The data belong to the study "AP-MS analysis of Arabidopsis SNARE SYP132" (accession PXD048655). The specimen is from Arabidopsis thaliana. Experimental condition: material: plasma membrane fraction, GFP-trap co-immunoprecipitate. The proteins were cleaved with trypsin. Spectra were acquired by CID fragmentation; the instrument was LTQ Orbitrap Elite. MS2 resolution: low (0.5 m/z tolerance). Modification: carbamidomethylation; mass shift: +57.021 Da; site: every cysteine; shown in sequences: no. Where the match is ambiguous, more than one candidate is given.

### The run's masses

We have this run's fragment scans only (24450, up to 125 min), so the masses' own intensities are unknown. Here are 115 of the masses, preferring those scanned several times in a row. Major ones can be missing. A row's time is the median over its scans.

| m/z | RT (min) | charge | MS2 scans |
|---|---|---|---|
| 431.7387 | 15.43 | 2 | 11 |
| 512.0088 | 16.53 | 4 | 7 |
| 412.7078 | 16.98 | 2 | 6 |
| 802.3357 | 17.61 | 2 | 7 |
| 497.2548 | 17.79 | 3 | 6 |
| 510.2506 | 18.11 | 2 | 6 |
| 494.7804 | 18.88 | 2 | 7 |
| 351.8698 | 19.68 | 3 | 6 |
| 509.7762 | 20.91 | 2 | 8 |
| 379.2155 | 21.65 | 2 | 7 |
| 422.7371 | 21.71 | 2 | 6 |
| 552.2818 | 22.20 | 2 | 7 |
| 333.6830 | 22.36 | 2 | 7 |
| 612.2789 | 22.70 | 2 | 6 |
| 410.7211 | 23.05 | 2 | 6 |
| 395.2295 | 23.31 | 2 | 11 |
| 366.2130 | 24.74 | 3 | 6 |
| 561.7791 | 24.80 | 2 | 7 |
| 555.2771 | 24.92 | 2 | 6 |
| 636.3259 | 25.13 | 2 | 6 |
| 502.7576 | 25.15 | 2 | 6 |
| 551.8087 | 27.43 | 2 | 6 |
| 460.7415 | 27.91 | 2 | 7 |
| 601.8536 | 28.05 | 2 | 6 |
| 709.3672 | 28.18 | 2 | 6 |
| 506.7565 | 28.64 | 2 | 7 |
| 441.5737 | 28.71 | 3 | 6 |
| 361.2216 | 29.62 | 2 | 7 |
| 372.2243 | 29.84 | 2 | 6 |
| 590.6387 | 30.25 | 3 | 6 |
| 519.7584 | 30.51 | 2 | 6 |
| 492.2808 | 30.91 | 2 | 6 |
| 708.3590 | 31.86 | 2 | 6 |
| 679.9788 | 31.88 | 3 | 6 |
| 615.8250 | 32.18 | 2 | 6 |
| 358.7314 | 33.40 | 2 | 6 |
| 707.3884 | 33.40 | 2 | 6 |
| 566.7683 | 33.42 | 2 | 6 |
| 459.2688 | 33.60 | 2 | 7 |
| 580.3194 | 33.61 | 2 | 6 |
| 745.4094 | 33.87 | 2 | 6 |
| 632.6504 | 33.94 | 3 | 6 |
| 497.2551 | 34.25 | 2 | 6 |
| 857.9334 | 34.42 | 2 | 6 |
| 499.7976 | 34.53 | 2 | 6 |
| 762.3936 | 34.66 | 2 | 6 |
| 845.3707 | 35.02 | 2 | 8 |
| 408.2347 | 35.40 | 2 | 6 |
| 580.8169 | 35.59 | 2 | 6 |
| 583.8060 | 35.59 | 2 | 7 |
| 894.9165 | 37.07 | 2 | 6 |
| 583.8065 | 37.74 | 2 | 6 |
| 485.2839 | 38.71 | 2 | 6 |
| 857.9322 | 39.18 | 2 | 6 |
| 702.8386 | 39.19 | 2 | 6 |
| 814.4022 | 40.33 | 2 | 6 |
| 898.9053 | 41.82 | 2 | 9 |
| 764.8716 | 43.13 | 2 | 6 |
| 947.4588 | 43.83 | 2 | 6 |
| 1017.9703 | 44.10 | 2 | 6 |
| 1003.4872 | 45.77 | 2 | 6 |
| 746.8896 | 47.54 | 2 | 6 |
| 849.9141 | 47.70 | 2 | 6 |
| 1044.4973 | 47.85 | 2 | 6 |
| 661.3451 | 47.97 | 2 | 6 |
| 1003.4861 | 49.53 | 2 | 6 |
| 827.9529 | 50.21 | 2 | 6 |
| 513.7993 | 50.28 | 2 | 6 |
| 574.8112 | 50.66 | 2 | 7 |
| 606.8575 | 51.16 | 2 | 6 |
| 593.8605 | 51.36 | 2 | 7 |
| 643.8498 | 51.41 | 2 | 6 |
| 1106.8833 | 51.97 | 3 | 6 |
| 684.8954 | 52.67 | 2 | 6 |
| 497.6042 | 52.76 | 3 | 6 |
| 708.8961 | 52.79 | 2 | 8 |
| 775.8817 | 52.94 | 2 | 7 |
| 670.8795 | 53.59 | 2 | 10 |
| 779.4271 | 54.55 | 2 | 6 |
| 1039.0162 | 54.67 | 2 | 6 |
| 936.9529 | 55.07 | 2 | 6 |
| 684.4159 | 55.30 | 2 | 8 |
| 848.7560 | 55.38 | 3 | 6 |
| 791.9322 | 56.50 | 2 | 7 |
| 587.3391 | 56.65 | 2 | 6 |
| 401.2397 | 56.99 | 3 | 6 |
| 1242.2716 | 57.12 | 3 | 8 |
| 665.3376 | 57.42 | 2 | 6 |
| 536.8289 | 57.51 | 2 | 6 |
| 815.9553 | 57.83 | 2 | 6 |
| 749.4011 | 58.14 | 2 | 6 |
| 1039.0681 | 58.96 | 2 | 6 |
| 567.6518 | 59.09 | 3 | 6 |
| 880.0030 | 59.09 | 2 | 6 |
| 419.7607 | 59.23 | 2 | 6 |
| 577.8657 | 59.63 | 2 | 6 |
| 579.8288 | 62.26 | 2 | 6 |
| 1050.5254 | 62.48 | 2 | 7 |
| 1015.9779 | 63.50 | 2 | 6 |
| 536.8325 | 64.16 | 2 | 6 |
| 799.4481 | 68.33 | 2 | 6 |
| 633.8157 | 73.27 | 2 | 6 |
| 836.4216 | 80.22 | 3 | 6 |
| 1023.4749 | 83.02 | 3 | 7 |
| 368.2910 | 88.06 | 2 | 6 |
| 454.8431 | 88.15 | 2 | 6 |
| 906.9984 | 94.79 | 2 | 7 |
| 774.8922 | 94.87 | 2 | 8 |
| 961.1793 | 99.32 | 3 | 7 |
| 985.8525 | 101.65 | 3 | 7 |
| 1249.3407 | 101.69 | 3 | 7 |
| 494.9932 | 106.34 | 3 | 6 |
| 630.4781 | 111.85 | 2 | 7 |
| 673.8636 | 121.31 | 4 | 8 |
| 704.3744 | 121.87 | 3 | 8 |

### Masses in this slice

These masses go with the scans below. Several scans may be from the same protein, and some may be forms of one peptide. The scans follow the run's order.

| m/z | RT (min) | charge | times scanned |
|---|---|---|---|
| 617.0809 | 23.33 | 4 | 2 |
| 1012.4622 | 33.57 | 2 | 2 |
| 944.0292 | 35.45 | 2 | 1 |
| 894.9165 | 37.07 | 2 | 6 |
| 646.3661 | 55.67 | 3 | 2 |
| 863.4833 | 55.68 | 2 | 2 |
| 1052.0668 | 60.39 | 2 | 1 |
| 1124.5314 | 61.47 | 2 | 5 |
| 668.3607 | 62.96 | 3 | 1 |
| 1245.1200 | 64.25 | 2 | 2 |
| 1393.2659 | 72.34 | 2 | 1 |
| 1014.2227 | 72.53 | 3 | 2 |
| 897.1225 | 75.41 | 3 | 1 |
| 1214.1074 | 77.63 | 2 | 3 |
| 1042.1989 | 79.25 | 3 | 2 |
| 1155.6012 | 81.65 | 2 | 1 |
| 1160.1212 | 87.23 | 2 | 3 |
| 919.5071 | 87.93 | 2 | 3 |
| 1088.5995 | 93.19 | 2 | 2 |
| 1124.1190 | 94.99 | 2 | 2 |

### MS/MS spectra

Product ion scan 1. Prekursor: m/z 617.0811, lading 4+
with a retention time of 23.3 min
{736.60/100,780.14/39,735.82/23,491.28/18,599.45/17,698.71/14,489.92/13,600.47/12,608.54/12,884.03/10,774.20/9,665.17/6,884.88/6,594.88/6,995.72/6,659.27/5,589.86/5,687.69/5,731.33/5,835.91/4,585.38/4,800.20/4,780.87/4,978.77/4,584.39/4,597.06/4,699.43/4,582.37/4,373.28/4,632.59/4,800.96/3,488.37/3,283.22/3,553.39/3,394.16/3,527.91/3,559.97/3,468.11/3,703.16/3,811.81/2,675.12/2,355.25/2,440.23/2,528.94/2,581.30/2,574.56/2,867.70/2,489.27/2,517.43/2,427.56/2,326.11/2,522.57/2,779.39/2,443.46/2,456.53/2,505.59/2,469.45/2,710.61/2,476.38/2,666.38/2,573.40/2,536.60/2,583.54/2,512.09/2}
Peptide candidates: {"KEDTPKPAQPGQAPRPAGGAPAAPR": "very strong"}
Source protein: Small ribosomal subunit protein eS26x (RPS26C, Q9LYK9)
Assigned peaks: 355.25 (b3-H2O), 491.28 (y16(3+)), 582.37 (y6), 583.54 (y6 13C), 594.88 (y13(2+)), 698.71 (y22(3+)), 699.43 (b6), 735.82 (y16(2+)), 780.14 (y24(3+)), 884.03 (y19(2+))

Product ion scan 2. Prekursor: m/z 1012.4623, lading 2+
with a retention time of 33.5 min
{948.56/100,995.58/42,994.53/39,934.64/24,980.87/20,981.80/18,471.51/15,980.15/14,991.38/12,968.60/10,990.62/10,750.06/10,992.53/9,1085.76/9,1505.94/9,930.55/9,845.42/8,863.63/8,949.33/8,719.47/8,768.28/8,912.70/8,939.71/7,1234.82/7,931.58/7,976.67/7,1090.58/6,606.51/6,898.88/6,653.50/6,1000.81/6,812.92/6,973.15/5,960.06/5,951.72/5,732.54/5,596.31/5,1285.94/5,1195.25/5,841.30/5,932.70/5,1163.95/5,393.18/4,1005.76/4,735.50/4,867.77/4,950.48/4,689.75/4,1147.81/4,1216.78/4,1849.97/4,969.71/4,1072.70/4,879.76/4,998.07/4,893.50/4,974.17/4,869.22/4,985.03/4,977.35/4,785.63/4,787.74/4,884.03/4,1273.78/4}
Peptide candidates: {"[Acetyl]-SSSNTPSSSAAAAGSIDSSAAR": "strong"}
Source protein: ALA-interacting subunit 1 (ALIS1, Q9LTW0)
Assigned peaks: 606.51 (y6), 719.47 (y7), 863.63 (y9), 930.55 (b10-H2O), 934.64 (y10), 948.56 (b10), 1005.76 (y11), 1072.70 (b12-H2O), 1090.58 (b12), 1147.81 (y13), 1216.78 (y14-H2O), 1234.82 (y14), 1505.94 (y17), 1849.97 (b21)

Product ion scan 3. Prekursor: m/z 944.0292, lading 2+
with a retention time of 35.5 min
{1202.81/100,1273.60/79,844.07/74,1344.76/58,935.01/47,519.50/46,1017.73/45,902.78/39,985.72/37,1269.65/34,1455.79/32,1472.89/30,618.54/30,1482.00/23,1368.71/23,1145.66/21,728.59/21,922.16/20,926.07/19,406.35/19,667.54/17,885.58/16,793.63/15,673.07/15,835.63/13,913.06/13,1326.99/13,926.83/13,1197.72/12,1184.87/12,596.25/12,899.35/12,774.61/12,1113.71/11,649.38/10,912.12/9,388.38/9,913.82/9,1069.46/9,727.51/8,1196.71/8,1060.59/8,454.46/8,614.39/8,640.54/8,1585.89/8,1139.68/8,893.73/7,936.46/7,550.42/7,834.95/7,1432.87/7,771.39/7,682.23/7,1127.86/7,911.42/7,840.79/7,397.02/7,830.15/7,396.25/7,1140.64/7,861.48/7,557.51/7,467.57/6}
Peptide candidates: {"TVTIQAAGKDQGVVLGTTK": "very strong"}
Source protein: Large ribosomal subunit protein eL28y (RPL28C, Q9M0E2)
Assigned peaks: 388.38 (y4-H2O), 406.35 (y4), 519.50 (y5), 557.51 (b11(2+)), 614.39 (b6), 618.54 (y6), 667.54 (b7-H2O), 673.07 (y14(2+)), 774.61 (y8), 793.63 (y16(2+)), 844.07 (y17(2+)), 885.58 (y9-NH3), 893.73 (y18(2+)), 902.78 (y9), 935.01 (parent-H2O(2+)), 985.72 (b10), 1017.73 (y10), 1113.71 (b11), 1127.86 (y11-H2O), 1145.66 (y11), 1184.87 (y12-H2O), 1202.81 (y12), 1269.65 (b13), 1273.60 (y13), 1344.76 (y14), 1368.71 (b14), 1472.89 (y15), 1482.00 (b15), 1585.89 (y16)

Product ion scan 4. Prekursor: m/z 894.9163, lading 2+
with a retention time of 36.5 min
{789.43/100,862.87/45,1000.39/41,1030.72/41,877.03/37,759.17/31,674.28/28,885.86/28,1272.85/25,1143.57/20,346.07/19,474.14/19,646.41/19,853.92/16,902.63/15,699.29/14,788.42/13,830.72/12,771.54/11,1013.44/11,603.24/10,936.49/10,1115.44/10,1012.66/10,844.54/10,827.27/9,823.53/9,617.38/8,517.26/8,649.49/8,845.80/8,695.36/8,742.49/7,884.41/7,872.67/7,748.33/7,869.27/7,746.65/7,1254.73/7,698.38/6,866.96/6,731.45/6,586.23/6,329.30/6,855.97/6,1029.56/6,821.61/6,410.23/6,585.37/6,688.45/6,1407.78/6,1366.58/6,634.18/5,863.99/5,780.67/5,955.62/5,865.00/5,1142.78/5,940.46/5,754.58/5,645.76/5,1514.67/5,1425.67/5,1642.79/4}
Peptide candidates: unknown

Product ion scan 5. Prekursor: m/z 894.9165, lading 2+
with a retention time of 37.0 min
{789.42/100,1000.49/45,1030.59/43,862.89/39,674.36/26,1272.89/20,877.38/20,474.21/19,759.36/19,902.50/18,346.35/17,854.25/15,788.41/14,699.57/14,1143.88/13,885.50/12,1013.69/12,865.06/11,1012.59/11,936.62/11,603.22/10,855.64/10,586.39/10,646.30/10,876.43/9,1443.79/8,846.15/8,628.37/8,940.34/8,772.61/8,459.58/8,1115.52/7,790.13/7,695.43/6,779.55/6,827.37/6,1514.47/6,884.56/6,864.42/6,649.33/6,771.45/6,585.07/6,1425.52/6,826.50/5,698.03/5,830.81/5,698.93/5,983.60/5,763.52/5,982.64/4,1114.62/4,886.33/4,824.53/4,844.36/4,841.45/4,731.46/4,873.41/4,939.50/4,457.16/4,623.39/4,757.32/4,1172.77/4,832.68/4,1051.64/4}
Peptide candidates: {"DDMDGFVLHLQNEQK": "strong"}
Source protein: DNA polymerase alpha subunit B (Q9FXC8)
Assigned peaks: 628.37 (y5-H2O or y10(2+)), 646.30 (y5), 759.36 (y6), 1012.59 (b9-H2O), 1030.59 (b9), 1115.52 (a10)

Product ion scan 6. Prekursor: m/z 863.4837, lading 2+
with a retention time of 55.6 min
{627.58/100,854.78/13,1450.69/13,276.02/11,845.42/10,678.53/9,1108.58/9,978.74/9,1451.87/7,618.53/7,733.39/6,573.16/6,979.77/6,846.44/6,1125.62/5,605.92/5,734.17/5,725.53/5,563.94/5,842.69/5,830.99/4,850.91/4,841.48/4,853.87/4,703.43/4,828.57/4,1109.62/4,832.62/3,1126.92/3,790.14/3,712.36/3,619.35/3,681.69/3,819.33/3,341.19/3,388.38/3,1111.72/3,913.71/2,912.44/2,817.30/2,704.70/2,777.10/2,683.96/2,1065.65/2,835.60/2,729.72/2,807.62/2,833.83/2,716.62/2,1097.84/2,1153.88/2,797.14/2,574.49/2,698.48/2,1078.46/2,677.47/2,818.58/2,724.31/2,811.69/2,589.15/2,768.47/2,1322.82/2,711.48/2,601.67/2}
Peptide candidates: {"IFPDKPVTVRPAETR": "very strong"}
Source protein: Large ribosomal subunit protein uL16c (rpl16, P56793)
Assigned peaks: 276.02 (y2), 627.58 (y11(2+)), 712.36 (y6-NH3), 733.39 (y13(2+)), 912.44 (y8-NH3), 1108.58 (y10-NH3), 1109.62 (y10-NH3 13C), 1450.69 (b13), 1451.87 (b13 13C)

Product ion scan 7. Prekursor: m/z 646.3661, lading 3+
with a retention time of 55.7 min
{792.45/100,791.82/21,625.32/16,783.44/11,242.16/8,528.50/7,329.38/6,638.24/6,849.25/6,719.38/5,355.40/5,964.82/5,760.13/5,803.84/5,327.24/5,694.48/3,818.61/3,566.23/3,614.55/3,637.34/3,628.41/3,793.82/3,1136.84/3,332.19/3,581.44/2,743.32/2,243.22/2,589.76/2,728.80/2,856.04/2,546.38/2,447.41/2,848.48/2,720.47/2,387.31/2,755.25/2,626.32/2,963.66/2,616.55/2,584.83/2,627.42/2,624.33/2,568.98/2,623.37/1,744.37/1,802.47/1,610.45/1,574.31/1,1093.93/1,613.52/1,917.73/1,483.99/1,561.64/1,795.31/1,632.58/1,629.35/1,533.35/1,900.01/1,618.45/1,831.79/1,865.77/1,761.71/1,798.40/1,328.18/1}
Peptide candidates: {"AGLIPPKPM[Oxidation]VVVGSKN[Deamidated]GQK": "strong"}
Source protein: Small ribosomal subunit protein bS16cy (RPS16-1, O65686)
Assigned peaks: 242.16 (b3), 327.24 (a4), 332.19 (y3), 719.38 (y7), 720.47 (y7 13C), 743.32 (y14(2+)), 791.82 (y15(2+))

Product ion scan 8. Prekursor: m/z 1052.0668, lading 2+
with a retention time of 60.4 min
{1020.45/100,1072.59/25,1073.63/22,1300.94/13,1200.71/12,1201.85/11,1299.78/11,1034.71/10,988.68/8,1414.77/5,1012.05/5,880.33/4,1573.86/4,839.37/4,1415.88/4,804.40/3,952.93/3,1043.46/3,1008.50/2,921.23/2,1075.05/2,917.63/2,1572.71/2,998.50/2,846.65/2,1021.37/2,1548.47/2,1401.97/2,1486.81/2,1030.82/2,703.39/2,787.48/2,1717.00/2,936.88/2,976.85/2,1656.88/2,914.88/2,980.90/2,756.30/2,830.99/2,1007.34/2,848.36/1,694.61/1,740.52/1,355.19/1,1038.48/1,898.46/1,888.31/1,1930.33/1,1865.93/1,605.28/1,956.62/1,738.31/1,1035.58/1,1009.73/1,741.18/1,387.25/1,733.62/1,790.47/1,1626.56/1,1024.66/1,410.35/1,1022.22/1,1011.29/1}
Peptide candidates: {"AQALM[Oxidation]SADVKPEQFAILVR": "strong"}
Source protein: Hyperosmolality-gated Ca2+ permeable channel 3.1 (OSCA3.1, Q9C8G5)
Assigned peaks: 387.25 (y3), 804.40 (b8), 846.65 (y7), 1072.59 (y9), 1200.71 (y10), 1299.78 (y11), 1414.77 (y12), 1415.88 (y12 13C)

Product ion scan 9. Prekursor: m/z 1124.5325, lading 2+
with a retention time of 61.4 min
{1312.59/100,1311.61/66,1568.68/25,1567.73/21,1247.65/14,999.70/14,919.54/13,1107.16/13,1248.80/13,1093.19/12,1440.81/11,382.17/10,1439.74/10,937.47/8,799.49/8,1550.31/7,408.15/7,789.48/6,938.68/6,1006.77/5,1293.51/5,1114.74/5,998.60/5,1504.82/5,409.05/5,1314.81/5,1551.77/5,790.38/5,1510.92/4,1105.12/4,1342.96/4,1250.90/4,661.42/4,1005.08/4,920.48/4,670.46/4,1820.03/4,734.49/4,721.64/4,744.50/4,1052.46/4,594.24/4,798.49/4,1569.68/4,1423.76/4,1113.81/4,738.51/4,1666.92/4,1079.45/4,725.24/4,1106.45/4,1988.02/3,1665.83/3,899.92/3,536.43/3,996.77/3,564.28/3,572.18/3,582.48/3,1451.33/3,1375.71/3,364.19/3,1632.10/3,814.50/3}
Peptide candidates: {"YW[Dioxidation]LSVGAQPTDTVESM[Oxidation]LFR": "strong"}
Source protein: Small ribosomal subunit protein bS16cy (RPS16-1, O65686)
Assigned peaks: 364.19 (b2-H2O), 382.17 (b2), 738.51 (b6), 798.49 (y6), 919.54 (b8-H2O), 937.47 (b8), 998.60 (y8), 1311.61 (y11), 1439.74 (y12), 1551.77 (a14), 1567.73 (y14), 1568.68 (y14 13C)

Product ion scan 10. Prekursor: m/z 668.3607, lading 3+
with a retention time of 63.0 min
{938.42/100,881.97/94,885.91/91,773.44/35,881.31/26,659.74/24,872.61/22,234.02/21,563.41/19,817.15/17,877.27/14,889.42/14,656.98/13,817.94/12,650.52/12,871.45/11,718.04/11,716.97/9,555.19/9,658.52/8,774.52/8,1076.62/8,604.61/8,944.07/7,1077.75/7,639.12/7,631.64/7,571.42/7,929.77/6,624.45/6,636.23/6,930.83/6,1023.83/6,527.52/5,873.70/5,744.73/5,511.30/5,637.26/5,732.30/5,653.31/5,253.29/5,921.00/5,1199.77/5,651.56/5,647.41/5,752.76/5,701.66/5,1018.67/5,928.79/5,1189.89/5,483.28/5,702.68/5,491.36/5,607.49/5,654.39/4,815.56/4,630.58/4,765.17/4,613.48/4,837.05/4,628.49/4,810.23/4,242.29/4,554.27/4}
Peptide candidates: {"KIESLTAEIEELRGAESK": "very strong"}
Source protein: Peroxisomal and mitochondrial division factor 2 (PMD2, Q9SHJ6)
Assigned peaks: 234.02 (y2), 242.29 (b2), 491.36 (y5), 554.27 (b5-NH3), 571.42 (b5), 647.41 (y6), 716.97 (y13(2+)), 773.44 (y14(2+)), 817.15 (y15(2+)), 871.45 (y8-H2O), 872.61 (b8 or y16-H2O(2+)), 881.31 (y16(2+)), 885.91 (b16(2+)), 889.42 (y8), 938.42 (y17(2+)), 1018.67 (y9)

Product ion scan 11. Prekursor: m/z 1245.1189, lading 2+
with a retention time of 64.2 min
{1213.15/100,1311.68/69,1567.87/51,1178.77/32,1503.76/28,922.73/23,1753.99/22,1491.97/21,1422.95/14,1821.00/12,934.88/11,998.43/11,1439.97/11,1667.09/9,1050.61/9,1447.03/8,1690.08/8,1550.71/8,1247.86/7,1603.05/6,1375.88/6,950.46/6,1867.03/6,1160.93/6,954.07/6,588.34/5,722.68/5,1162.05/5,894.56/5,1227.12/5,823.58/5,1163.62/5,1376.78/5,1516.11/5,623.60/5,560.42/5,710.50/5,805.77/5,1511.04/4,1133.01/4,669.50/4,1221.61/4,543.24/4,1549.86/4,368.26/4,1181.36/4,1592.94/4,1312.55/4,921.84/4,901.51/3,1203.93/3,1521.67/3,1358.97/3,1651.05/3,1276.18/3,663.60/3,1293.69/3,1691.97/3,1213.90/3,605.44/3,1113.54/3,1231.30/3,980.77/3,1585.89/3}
Against scan 9, the neutral mass is about 241.17 Da heavier. Recurring here: scan 9's y8, y11, y12 and y14. Moved by the same mass: scan 9's b2 to 623.60 (b4 here), b8 to 1178.77 (b10 here).
Peptide candidates: {"IKYW[Dioxidation]LSVGAQPTDTVESM[Oxidation]LFR": "strong"}
Source protein: Small ribosomal subunit protein bS16cy (RPS16-1, O65686)
Assigned peaks: 605.44 (b4-H2O), 623.60 (b4), 669.50 (y5), 823.58 (b6), 894.56 (a7), 922.73 (b7), 998.43 (y8), 1050.61 (b9), 1113.54 (y9), 1160.93 (b10-H2O), 1162.05 (b10-H2O 13C), 1178.77 (b10), 1247.86 (a11), 1293.69 (y11-H2O), 1311.68 (y11), 1312.55 (y11 13C), 1358.97 (b12-H2O), 1422.95 (y12-NH3), 1439.97 (y12), 1491.97 (b13), 1511.04 (y13), 1549.86 (y14-H2O), 1567.87 (y14), 1592.94 (b14), 1667.09 (y15), 1691.97 (b15), 1753.99 (y16), 1821.00 (b16), 1867.03 (y17)

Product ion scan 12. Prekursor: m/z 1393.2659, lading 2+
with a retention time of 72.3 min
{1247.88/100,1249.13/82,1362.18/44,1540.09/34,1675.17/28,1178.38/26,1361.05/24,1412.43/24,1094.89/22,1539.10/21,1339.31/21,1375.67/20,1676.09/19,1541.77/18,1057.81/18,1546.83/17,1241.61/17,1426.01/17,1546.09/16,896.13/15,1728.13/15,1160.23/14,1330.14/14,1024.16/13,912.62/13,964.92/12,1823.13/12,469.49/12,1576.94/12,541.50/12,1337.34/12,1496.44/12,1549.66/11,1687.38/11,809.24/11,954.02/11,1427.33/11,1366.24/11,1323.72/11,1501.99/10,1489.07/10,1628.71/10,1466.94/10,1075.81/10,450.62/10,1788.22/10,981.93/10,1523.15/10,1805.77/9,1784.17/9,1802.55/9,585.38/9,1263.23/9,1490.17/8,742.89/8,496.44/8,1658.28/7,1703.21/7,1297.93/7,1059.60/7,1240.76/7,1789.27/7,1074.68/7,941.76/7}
Peptide candidates: {"VVSISLGNLDLEGKLPADISFLSELR": "strong"}
Source protein: Leucine-rich repeat receptor protein kinase HPCA1 (HPCA1, Q8GZ99)
Assigned peaks: 469.49 (b5-NH3), 1094.89 (b11-NH3), 1240.76 (b12), 1247.88 (y11), 1297.93 (b13), 1361.05 (y12), 1426.01 (b14), 1489.07 (y13), 1490.17 (y13 13C), 1539.10 (b15), 1546.09 (y14), 1675.17 (y15), 1676.09 (y15 13C), 1788.22 (y16), 1789.27 (y16 13C)

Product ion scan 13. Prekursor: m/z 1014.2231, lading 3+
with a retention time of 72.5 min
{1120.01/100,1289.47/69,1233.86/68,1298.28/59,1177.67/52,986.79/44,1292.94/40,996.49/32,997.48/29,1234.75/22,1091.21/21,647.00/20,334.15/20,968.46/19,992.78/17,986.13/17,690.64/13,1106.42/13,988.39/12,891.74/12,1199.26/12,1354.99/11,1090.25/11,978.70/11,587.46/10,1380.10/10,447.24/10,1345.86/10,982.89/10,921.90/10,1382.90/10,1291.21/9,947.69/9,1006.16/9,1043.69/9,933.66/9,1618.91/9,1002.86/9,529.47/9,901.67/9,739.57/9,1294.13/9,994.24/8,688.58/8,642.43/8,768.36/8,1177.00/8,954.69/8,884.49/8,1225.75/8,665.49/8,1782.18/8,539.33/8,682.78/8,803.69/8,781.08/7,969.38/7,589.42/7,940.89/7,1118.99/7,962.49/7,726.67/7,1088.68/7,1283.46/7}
Peptide candidates: {"M[Oxidation]EGIQLN[Deamidated]GPIPISFFSPPQLQTVILKR": "strong"}
Source protein: Leucine-rich repeat receptor protein kinase HPCA1 (HPCA1, Q8GZ99)
Assigned peaks: 334.15 (b3), 447.24 (b4), 529.47 (y4), 647.00 (y11(2+)), 688.58 (b6), 690.64 (y12(2+)), 986.13 (y17(2+)), 1091.21 (y19(2+)), 1120.01 (y20(2+)), 1177.00 (y21(2+)), 1233.86 (y22(2+)), 1292.94 (y11), 1294.13 (y11 13C), 1382.90 (y25(2+))

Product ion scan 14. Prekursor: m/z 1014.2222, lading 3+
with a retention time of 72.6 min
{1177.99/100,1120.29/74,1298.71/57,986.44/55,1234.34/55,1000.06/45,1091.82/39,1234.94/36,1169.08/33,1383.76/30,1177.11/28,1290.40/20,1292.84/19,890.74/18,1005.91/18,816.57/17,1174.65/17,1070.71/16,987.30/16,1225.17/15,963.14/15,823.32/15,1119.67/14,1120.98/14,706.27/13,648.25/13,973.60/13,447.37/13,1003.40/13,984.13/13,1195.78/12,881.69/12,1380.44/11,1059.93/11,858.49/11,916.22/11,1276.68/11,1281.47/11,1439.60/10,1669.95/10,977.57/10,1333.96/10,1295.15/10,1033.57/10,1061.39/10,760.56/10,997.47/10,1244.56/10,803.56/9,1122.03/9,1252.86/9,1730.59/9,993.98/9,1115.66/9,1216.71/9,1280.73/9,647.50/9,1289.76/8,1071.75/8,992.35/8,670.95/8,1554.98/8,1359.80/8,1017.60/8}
Peptide candidates: {"M[Oxidation]EGIQLN[Deamidated]GPIPISFFSPPQLQTVILKR": "very weak", "M[Oxidation]EGIQLNGPIPISFFSPPQLQ[Deamidated]TVILKR": "very weak"}
Source protein: Leucine-rich repeat receptor protein kinase HPCA1 (HPCA1, Q8GZ99), if the peptide is right
Assigned peaks under the best match: 447.37 (b4), 963.14 (b18-H2O(2+)), 986.44 (y17(2+)), 1070.71 (b10), 1071.75 (b10 13C), 1119.67 (y20(2+)), 1177.11 (y21(2+)), 1195.78 (y10), 1280.73 (b12), 1292.84 (y11)

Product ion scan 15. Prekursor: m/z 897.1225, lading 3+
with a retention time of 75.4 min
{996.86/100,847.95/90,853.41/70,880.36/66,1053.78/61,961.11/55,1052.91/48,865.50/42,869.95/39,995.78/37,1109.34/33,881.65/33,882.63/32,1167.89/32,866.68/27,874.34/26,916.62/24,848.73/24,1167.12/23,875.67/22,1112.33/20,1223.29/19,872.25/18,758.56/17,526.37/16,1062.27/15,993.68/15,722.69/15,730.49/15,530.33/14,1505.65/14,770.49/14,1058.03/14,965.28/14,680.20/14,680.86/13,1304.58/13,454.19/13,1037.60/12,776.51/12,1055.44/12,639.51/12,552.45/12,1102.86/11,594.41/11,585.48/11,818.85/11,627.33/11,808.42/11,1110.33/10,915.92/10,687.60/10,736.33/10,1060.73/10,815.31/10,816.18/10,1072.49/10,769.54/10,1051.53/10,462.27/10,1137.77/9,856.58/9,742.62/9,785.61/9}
Peptide candidates: {"N[Deamidated]LQDIIAILGM[Oxidation]DELSEDDKLTVAR": "weak", "NLQ[Deamidated]DIIAILGM[Oxidation]DELSEDDKLTVAR": "very weak"}
Source protein: ATP synthase subunit beta-1, mitochondrial (At5g08670, P83483) (or a close relative), if the peptide is right
Assigned peaks under the best match: 585.48 (b5), 687.60 (y6), 722.69 (b13(2+)), 769.54 (b7), 785.61 (y7-NH3), 847.95 (y15(2+)), 961.11 (y17(2+)), 995.78 (b9), 996.86 (y18(2+)), 1052.91 (b10 or y19(2+)), 1167.12 (y21(2+))

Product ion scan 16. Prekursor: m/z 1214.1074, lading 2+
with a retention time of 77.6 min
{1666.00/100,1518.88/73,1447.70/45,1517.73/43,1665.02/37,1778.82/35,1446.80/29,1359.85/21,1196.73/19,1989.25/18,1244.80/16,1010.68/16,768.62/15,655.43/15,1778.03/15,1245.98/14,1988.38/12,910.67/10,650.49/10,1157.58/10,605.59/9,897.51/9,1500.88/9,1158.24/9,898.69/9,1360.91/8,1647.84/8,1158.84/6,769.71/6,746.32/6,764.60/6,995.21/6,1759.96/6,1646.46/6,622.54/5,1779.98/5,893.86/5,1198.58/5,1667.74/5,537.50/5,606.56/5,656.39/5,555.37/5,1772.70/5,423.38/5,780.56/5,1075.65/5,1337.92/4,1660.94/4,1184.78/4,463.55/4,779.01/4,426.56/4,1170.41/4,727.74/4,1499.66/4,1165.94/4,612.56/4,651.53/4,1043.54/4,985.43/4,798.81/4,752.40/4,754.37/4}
Peptide candidates: {"LPDNPIIFASDSFLELTEYSR": "very strong"}
Source protein: Phototropin-2 (PHOT2, P93025) (or a close relative)
Assigned peaks: 423.38 (b4-NH3), 537.50 (b5), 622.54 (a6), 650.49 (b6), 651.53 (b6 13C), 655.43 (y5), 656.39 (y5 13C), 768.62 (y6), 769.71 (y6 13C), 897.51 (y7), 910.67 (b8), 1010.68 (y8), 1157.58 (y20(2+) or y9), 1244.80 (y10), 1245.98 (y10 13C), 1359.85 (y11), 1360.91 (y11 13C), 1446.80 (y12), 1500.88 (y13-NH3), 1517.73 (y13), 1647.84 (y14-NH3), 1665.02 (y14), 1759.96 (y15-H2O), 1778.03 (y15)

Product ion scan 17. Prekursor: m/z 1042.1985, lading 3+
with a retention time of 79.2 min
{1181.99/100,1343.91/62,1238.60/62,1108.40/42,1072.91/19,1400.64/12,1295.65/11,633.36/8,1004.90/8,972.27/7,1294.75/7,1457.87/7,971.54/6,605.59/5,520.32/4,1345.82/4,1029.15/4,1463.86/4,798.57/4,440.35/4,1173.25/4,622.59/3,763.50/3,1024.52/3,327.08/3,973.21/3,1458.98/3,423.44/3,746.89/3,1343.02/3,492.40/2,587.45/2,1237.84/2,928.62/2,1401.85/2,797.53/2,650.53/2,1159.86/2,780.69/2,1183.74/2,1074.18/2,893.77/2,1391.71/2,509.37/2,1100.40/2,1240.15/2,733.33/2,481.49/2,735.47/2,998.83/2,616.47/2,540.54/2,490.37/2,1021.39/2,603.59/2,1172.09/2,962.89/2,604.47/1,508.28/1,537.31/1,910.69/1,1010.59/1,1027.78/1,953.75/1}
Peptide candidates: {"LPDNPIIFASDSFLELTEYSREEILGR": "very strong"}
Source protein: Phototropin-2 (PHOT2, P93025) (or a close relative)
Assigned peaks: 520.32 (b5-NH3), 587.45 (y5), 633.36 (b6-NH3), 650.53 (b6), 763.50 (b7), 971.54 (y16(2+)), 1029.15 (y17(2+)), 1072.91 (y18(2+)), 1108.40 (y19(2+)), 1181.99 (y20(2+)), 1238.60 (y21(2+)), 1294.75 (y22(2+)), 1400.64 (y24(2+) or b13-NH3), 1457.87 (y25(2+))

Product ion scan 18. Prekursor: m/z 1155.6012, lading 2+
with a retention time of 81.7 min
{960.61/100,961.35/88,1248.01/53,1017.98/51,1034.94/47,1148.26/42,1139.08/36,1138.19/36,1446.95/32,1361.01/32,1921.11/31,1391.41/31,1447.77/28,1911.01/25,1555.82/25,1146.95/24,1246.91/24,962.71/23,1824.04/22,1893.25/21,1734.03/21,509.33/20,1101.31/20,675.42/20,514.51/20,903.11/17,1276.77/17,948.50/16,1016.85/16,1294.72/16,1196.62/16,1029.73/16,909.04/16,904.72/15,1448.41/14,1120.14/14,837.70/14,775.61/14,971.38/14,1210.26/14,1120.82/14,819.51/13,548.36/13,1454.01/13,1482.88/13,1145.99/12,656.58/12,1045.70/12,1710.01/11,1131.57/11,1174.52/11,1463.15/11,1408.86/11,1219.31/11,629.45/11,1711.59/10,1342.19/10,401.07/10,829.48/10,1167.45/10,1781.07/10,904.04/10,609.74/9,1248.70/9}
Peptide candidates: {"GWFPNDFSLTELQNFLLIR": "very strong"}
Source protein: Glycerophosphodiester phosphodiesterase GDPDL1 (GDPDL1, Q7Y208)
Assigned peaks: 514.51 (y4), 775.61 (y6), 960.61 (y16(2+)), 1016.85 (y8), 1146.95 (parent-H2O(2+)), 1246.91 (y10), 1276.77 (b11-H2O), 1294.72 (b11), 1446.95 (y12), 1447.77 (y12 13C)

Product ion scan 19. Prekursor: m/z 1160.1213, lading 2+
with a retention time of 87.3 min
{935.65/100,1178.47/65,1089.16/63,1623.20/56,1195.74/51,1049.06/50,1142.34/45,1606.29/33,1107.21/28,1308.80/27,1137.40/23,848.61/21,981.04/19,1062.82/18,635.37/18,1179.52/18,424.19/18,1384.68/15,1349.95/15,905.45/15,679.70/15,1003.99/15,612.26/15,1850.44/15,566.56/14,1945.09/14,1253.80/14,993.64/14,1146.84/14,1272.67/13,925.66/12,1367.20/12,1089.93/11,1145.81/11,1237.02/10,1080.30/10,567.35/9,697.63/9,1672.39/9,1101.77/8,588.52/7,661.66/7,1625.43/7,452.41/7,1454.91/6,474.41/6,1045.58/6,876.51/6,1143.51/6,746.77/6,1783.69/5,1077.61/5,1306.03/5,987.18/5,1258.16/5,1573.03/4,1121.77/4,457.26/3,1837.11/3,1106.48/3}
Peptide candidates: {"EGSPVNLGEQIFLSIFNVVTR": "very strong"}
Source protein: Cytochrome P450, family 706, subfamily A, polypeptide 1 (CYP706A1, F4JLY4)
Assigned peaks: 452.41 (b5-H2O), 457.26 (y4-NH3), 474.41 (y4), 566.56 (b6-H2O), 588.52 (y5), 697.63 (b7), 848.61 (y7), 925.66 (y16(2+)), 935.65 (y8), 993.64 (b10-H2O), 1049.06 (y9), 1106.48 (b11-H2O), 1195.74 (y10), 1253.80 (b12-H2O), 1308.80 (y11), 1384.68 (b13), 1454.91 (b14-NH3), 1623.20 (y14), 1945.09 (b18)

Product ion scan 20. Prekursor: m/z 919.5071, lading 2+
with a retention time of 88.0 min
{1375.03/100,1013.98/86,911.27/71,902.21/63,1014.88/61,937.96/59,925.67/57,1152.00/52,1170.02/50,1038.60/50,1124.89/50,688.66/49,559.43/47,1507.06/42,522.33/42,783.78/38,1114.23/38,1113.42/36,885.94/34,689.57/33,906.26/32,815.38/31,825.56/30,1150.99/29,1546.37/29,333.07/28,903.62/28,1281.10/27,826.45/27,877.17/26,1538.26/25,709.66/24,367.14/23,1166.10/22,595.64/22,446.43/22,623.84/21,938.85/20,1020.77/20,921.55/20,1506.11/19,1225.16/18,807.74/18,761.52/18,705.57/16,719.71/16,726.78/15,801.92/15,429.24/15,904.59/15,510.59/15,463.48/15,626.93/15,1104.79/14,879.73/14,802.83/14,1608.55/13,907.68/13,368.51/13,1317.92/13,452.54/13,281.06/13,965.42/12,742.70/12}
Peptide candidates: {"SDVYGFGVVLLELLTGR": "weak", "GDVYSFGVVLLELLTGR": "weak"}
Source protein: Leucine-rich repeat receptor protein kinase HPCA1 (HPCA1, Q8GZ99), if the peptide is right
Assigned peaks under the best match: 446.43 (y4), 522.33 (b5), 559.43 (y5), 688.66 (y6), 726.78 (b7), 801.92 (y7), 807.74 (b8-H2O), 825.56 (b8), 1013.98 (y9), 1014.88 (y9 13C), 1150.99 (b11), 1170.02 (y11), 1375.03 (b13-H2O), 1506.11 (b14)

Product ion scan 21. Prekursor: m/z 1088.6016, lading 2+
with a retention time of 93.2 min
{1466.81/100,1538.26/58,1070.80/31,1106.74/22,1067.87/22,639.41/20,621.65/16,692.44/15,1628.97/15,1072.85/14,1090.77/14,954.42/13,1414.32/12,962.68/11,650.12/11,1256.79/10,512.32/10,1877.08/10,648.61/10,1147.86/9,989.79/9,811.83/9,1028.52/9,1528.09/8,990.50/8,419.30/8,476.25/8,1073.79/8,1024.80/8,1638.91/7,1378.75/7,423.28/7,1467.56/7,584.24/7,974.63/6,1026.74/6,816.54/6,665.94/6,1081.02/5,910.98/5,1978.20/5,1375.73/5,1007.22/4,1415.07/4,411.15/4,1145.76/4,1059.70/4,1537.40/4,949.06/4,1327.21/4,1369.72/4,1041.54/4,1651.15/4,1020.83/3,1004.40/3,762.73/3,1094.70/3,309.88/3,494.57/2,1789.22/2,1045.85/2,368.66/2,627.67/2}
Peptide candidates: {"TPTPEIAPLFFEALELLFK": "very strong"}
Source protein: Beta-adaptin-like protein B (BETAB-AD, Q9SUS3)
Assigned peaks: 621.65 (b6-H2O), 639.41 (b6), 692.44 (b7-H2O), 762.73 (y6), 816.54 (y7-NH3), 962.68 (y8), 989.79 (y17(2+)), 1067.87 (b10), 1256.79 (y10), 1369.72 (y11), 1466.81 (y12), 1528.09 (b14), 1538.26 (y13), 1628.97 (a15), 1638.91 (b15-H2O), 1651.15 (y14), 1877.08 (y16), 1978.20 (y17)

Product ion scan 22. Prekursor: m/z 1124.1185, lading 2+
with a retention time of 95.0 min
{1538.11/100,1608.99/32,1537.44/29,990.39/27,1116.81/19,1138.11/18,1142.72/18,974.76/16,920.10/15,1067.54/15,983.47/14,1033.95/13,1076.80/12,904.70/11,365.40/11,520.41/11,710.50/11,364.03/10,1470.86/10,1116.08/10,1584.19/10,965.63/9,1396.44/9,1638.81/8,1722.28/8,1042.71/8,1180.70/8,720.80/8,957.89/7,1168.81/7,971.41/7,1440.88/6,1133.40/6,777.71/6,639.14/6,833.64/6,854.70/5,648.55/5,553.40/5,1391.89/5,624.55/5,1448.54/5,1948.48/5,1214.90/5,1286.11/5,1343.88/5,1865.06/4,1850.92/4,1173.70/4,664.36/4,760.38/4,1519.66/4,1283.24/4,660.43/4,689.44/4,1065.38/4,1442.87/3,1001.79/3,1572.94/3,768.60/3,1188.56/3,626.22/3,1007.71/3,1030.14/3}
Against scan 21, this peptide measures about 71.03 Da heavier. Shared peaks include scan 21's b10. Shifted by that mass: that scan's b6 to 710.50 (b7 here), y6 to 833.64 (y7 here), y8 to 1033.95 (y9 here), y11 to 1440.88 (y12 here), y12 to 1538.11 (y13 here).
Peptide candidates: {"TPTPEIAPLFFEALELLFKA": "very strong"}
Source protein: Beta-adaptin-like protein B (BETAB-AD, Q9SUS3)
Assigned peaks: 365.40 (y3), 710.50 (b7), 833.64 (y7), 904.70 (y8), 965.63 (y17-H2O(2+)), 974.76 (y17(2+)), 1033.95 (y9), 1067.54 (b10), 1116.08 (parent-NH3(2+)), 1180.70 (y10), 1214.90 (b11), 1343.88 (b12), 1440.88 (y12), 1538.11 (y13), 1608.99 (y14), 1638.81 (b15-H2O), 1722.28 (y15), 1865.06 (b17-H2O)

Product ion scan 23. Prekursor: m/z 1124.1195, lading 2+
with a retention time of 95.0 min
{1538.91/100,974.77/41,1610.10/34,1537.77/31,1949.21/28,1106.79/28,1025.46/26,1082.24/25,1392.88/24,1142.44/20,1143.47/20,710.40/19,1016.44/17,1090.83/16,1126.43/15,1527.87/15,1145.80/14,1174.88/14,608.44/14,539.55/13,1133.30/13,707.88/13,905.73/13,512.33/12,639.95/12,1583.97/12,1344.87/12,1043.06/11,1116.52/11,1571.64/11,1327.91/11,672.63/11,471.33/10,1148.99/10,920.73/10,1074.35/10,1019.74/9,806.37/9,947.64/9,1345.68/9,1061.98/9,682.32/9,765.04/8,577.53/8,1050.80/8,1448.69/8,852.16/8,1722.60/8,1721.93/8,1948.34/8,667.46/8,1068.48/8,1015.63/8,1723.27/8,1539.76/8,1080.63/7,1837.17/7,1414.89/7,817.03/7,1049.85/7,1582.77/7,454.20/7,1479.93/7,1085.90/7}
Same precursor as scan 22 and at about the same time. Recurring here: that scan's b7, y13, y15 and y17(2+).
Peptide candidates: {"TPTPEIAPLFFEALELLFKA": "strong"}
Source protein: Beta-adaptin-like protein B (BETAB-AD, Q9SUS3)
Assigned peaks: 682.32 (a7), 710.40 (b7), 920.73 (b9), 974.77 (y17(2+)), 1015.63 (y9-H2O), 1025.46 (y18(2+)), 1327.91 (y11), 1414.89 (b13), 1527.87 (b14), 1537.77 (y13), 1721.93 (y15), 1948.34 (y17)

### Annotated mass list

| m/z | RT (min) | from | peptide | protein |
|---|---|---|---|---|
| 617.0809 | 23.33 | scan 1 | KEDTPKPAQPGQAPRPAGGAPAAPR | RPS26C |
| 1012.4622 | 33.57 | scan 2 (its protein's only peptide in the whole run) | [Acetyl]-SSSNTPSSSAAAAGSIDSSAAR | ALIS1 (rests on one peptide) |
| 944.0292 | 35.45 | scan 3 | TVTIQAAGKDQGVVLGTTK | RPL28C |
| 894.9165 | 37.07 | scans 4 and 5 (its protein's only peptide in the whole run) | DDMDGFVLHLQNEQK | DNA polymerase alpha subunit B (Q9FXC8) (rests on one peptide) |
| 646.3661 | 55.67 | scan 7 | AGLIPPKPM[Oxidation]VVVGSKN[Deamidated]GQK | RPS16-1 |
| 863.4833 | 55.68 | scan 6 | IFPDKPVTVRPAETR | rpl16 |
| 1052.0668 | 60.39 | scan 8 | AQALM[Oxidation]SADVKPEQFAILVR | OSCA3.1 |
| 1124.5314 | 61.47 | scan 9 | YW[Dioxidation]LSVGAQPTDTVESM[Oxidation]LFR | RPS16-1 |
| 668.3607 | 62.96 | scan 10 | KIESLTAEIEELRGAESK | PMD2 |
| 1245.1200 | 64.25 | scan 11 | IKYW[Dioxidation]LSVGAQPTDTVESM[Oxidation]LFR | RPS16-1 |
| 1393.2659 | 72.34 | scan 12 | VVSISLGNLDLEGKLPADISFLSELR | HPCA1 |
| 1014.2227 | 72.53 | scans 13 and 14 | M[Oxidation]EGIQLN[Deamidated]GPIPISFFSPPQLQTVILKR | HPCA1 |
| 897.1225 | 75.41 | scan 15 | N[Deamidated]LQDIIAILGM[Oxidation]DELSEDDKLTVAR (uncertain) | At5g08670 (or a close relative), if the peptide is right |
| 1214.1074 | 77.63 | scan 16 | LPDNPIIFASDSFLELTEYSR | PHOT2 (or a close relative) |
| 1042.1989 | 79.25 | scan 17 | LPDNPIIFASDSFLELTEYSREEILGR | PHOT2 (or a close relative) |
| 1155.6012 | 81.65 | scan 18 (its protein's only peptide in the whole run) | GWFPNDFSLTELQNFLLIR | GDPDL1 (rests on one peptide) |
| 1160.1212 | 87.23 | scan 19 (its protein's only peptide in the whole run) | EGSPVNLGEQIFLSIFNVVTR | CYP706A1 (rests on one peptide) |
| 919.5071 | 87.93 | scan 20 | SDVYGFGVVLLELLTGR (uncertain) | HPCA1, if the peptide is right |
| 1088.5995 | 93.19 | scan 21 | TPTPEIAPLFFEALELLFK | BETAB-AD |
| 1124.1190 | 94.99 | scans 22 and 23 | TPTPEIAPLFFEALELLFKA | BETAB-AD |

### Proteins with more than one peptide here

- Scans 7, 9 and 11: 3 peptides of Small ribosomal subunit protein bS16cy (RPS16-1, O65686). These scans cover residues 59-98 of its 113 residues.
- Scans 12 and 13: 2 peptides of Leucine-rich repeat receptor protein kinase HPCA1 (HPCA1, Q8GZ99). These scans cover residues 67-92 and 321-347 of its 953 residues. Scans 14 and 20 may belong here too.
- Scans 16 and 17: 2 peptides of Phototropin-2 (PHOT2, P93025). These scans cover residues 398-424 of its 915 residues. Each could also come from a close relative.
- Scans 21, 22 and 23: 2 peptides of Beta-adaptin-like protein B (BETAB-AD, Q9SUS3). These scans cover residues 875-894 of its 894 residues.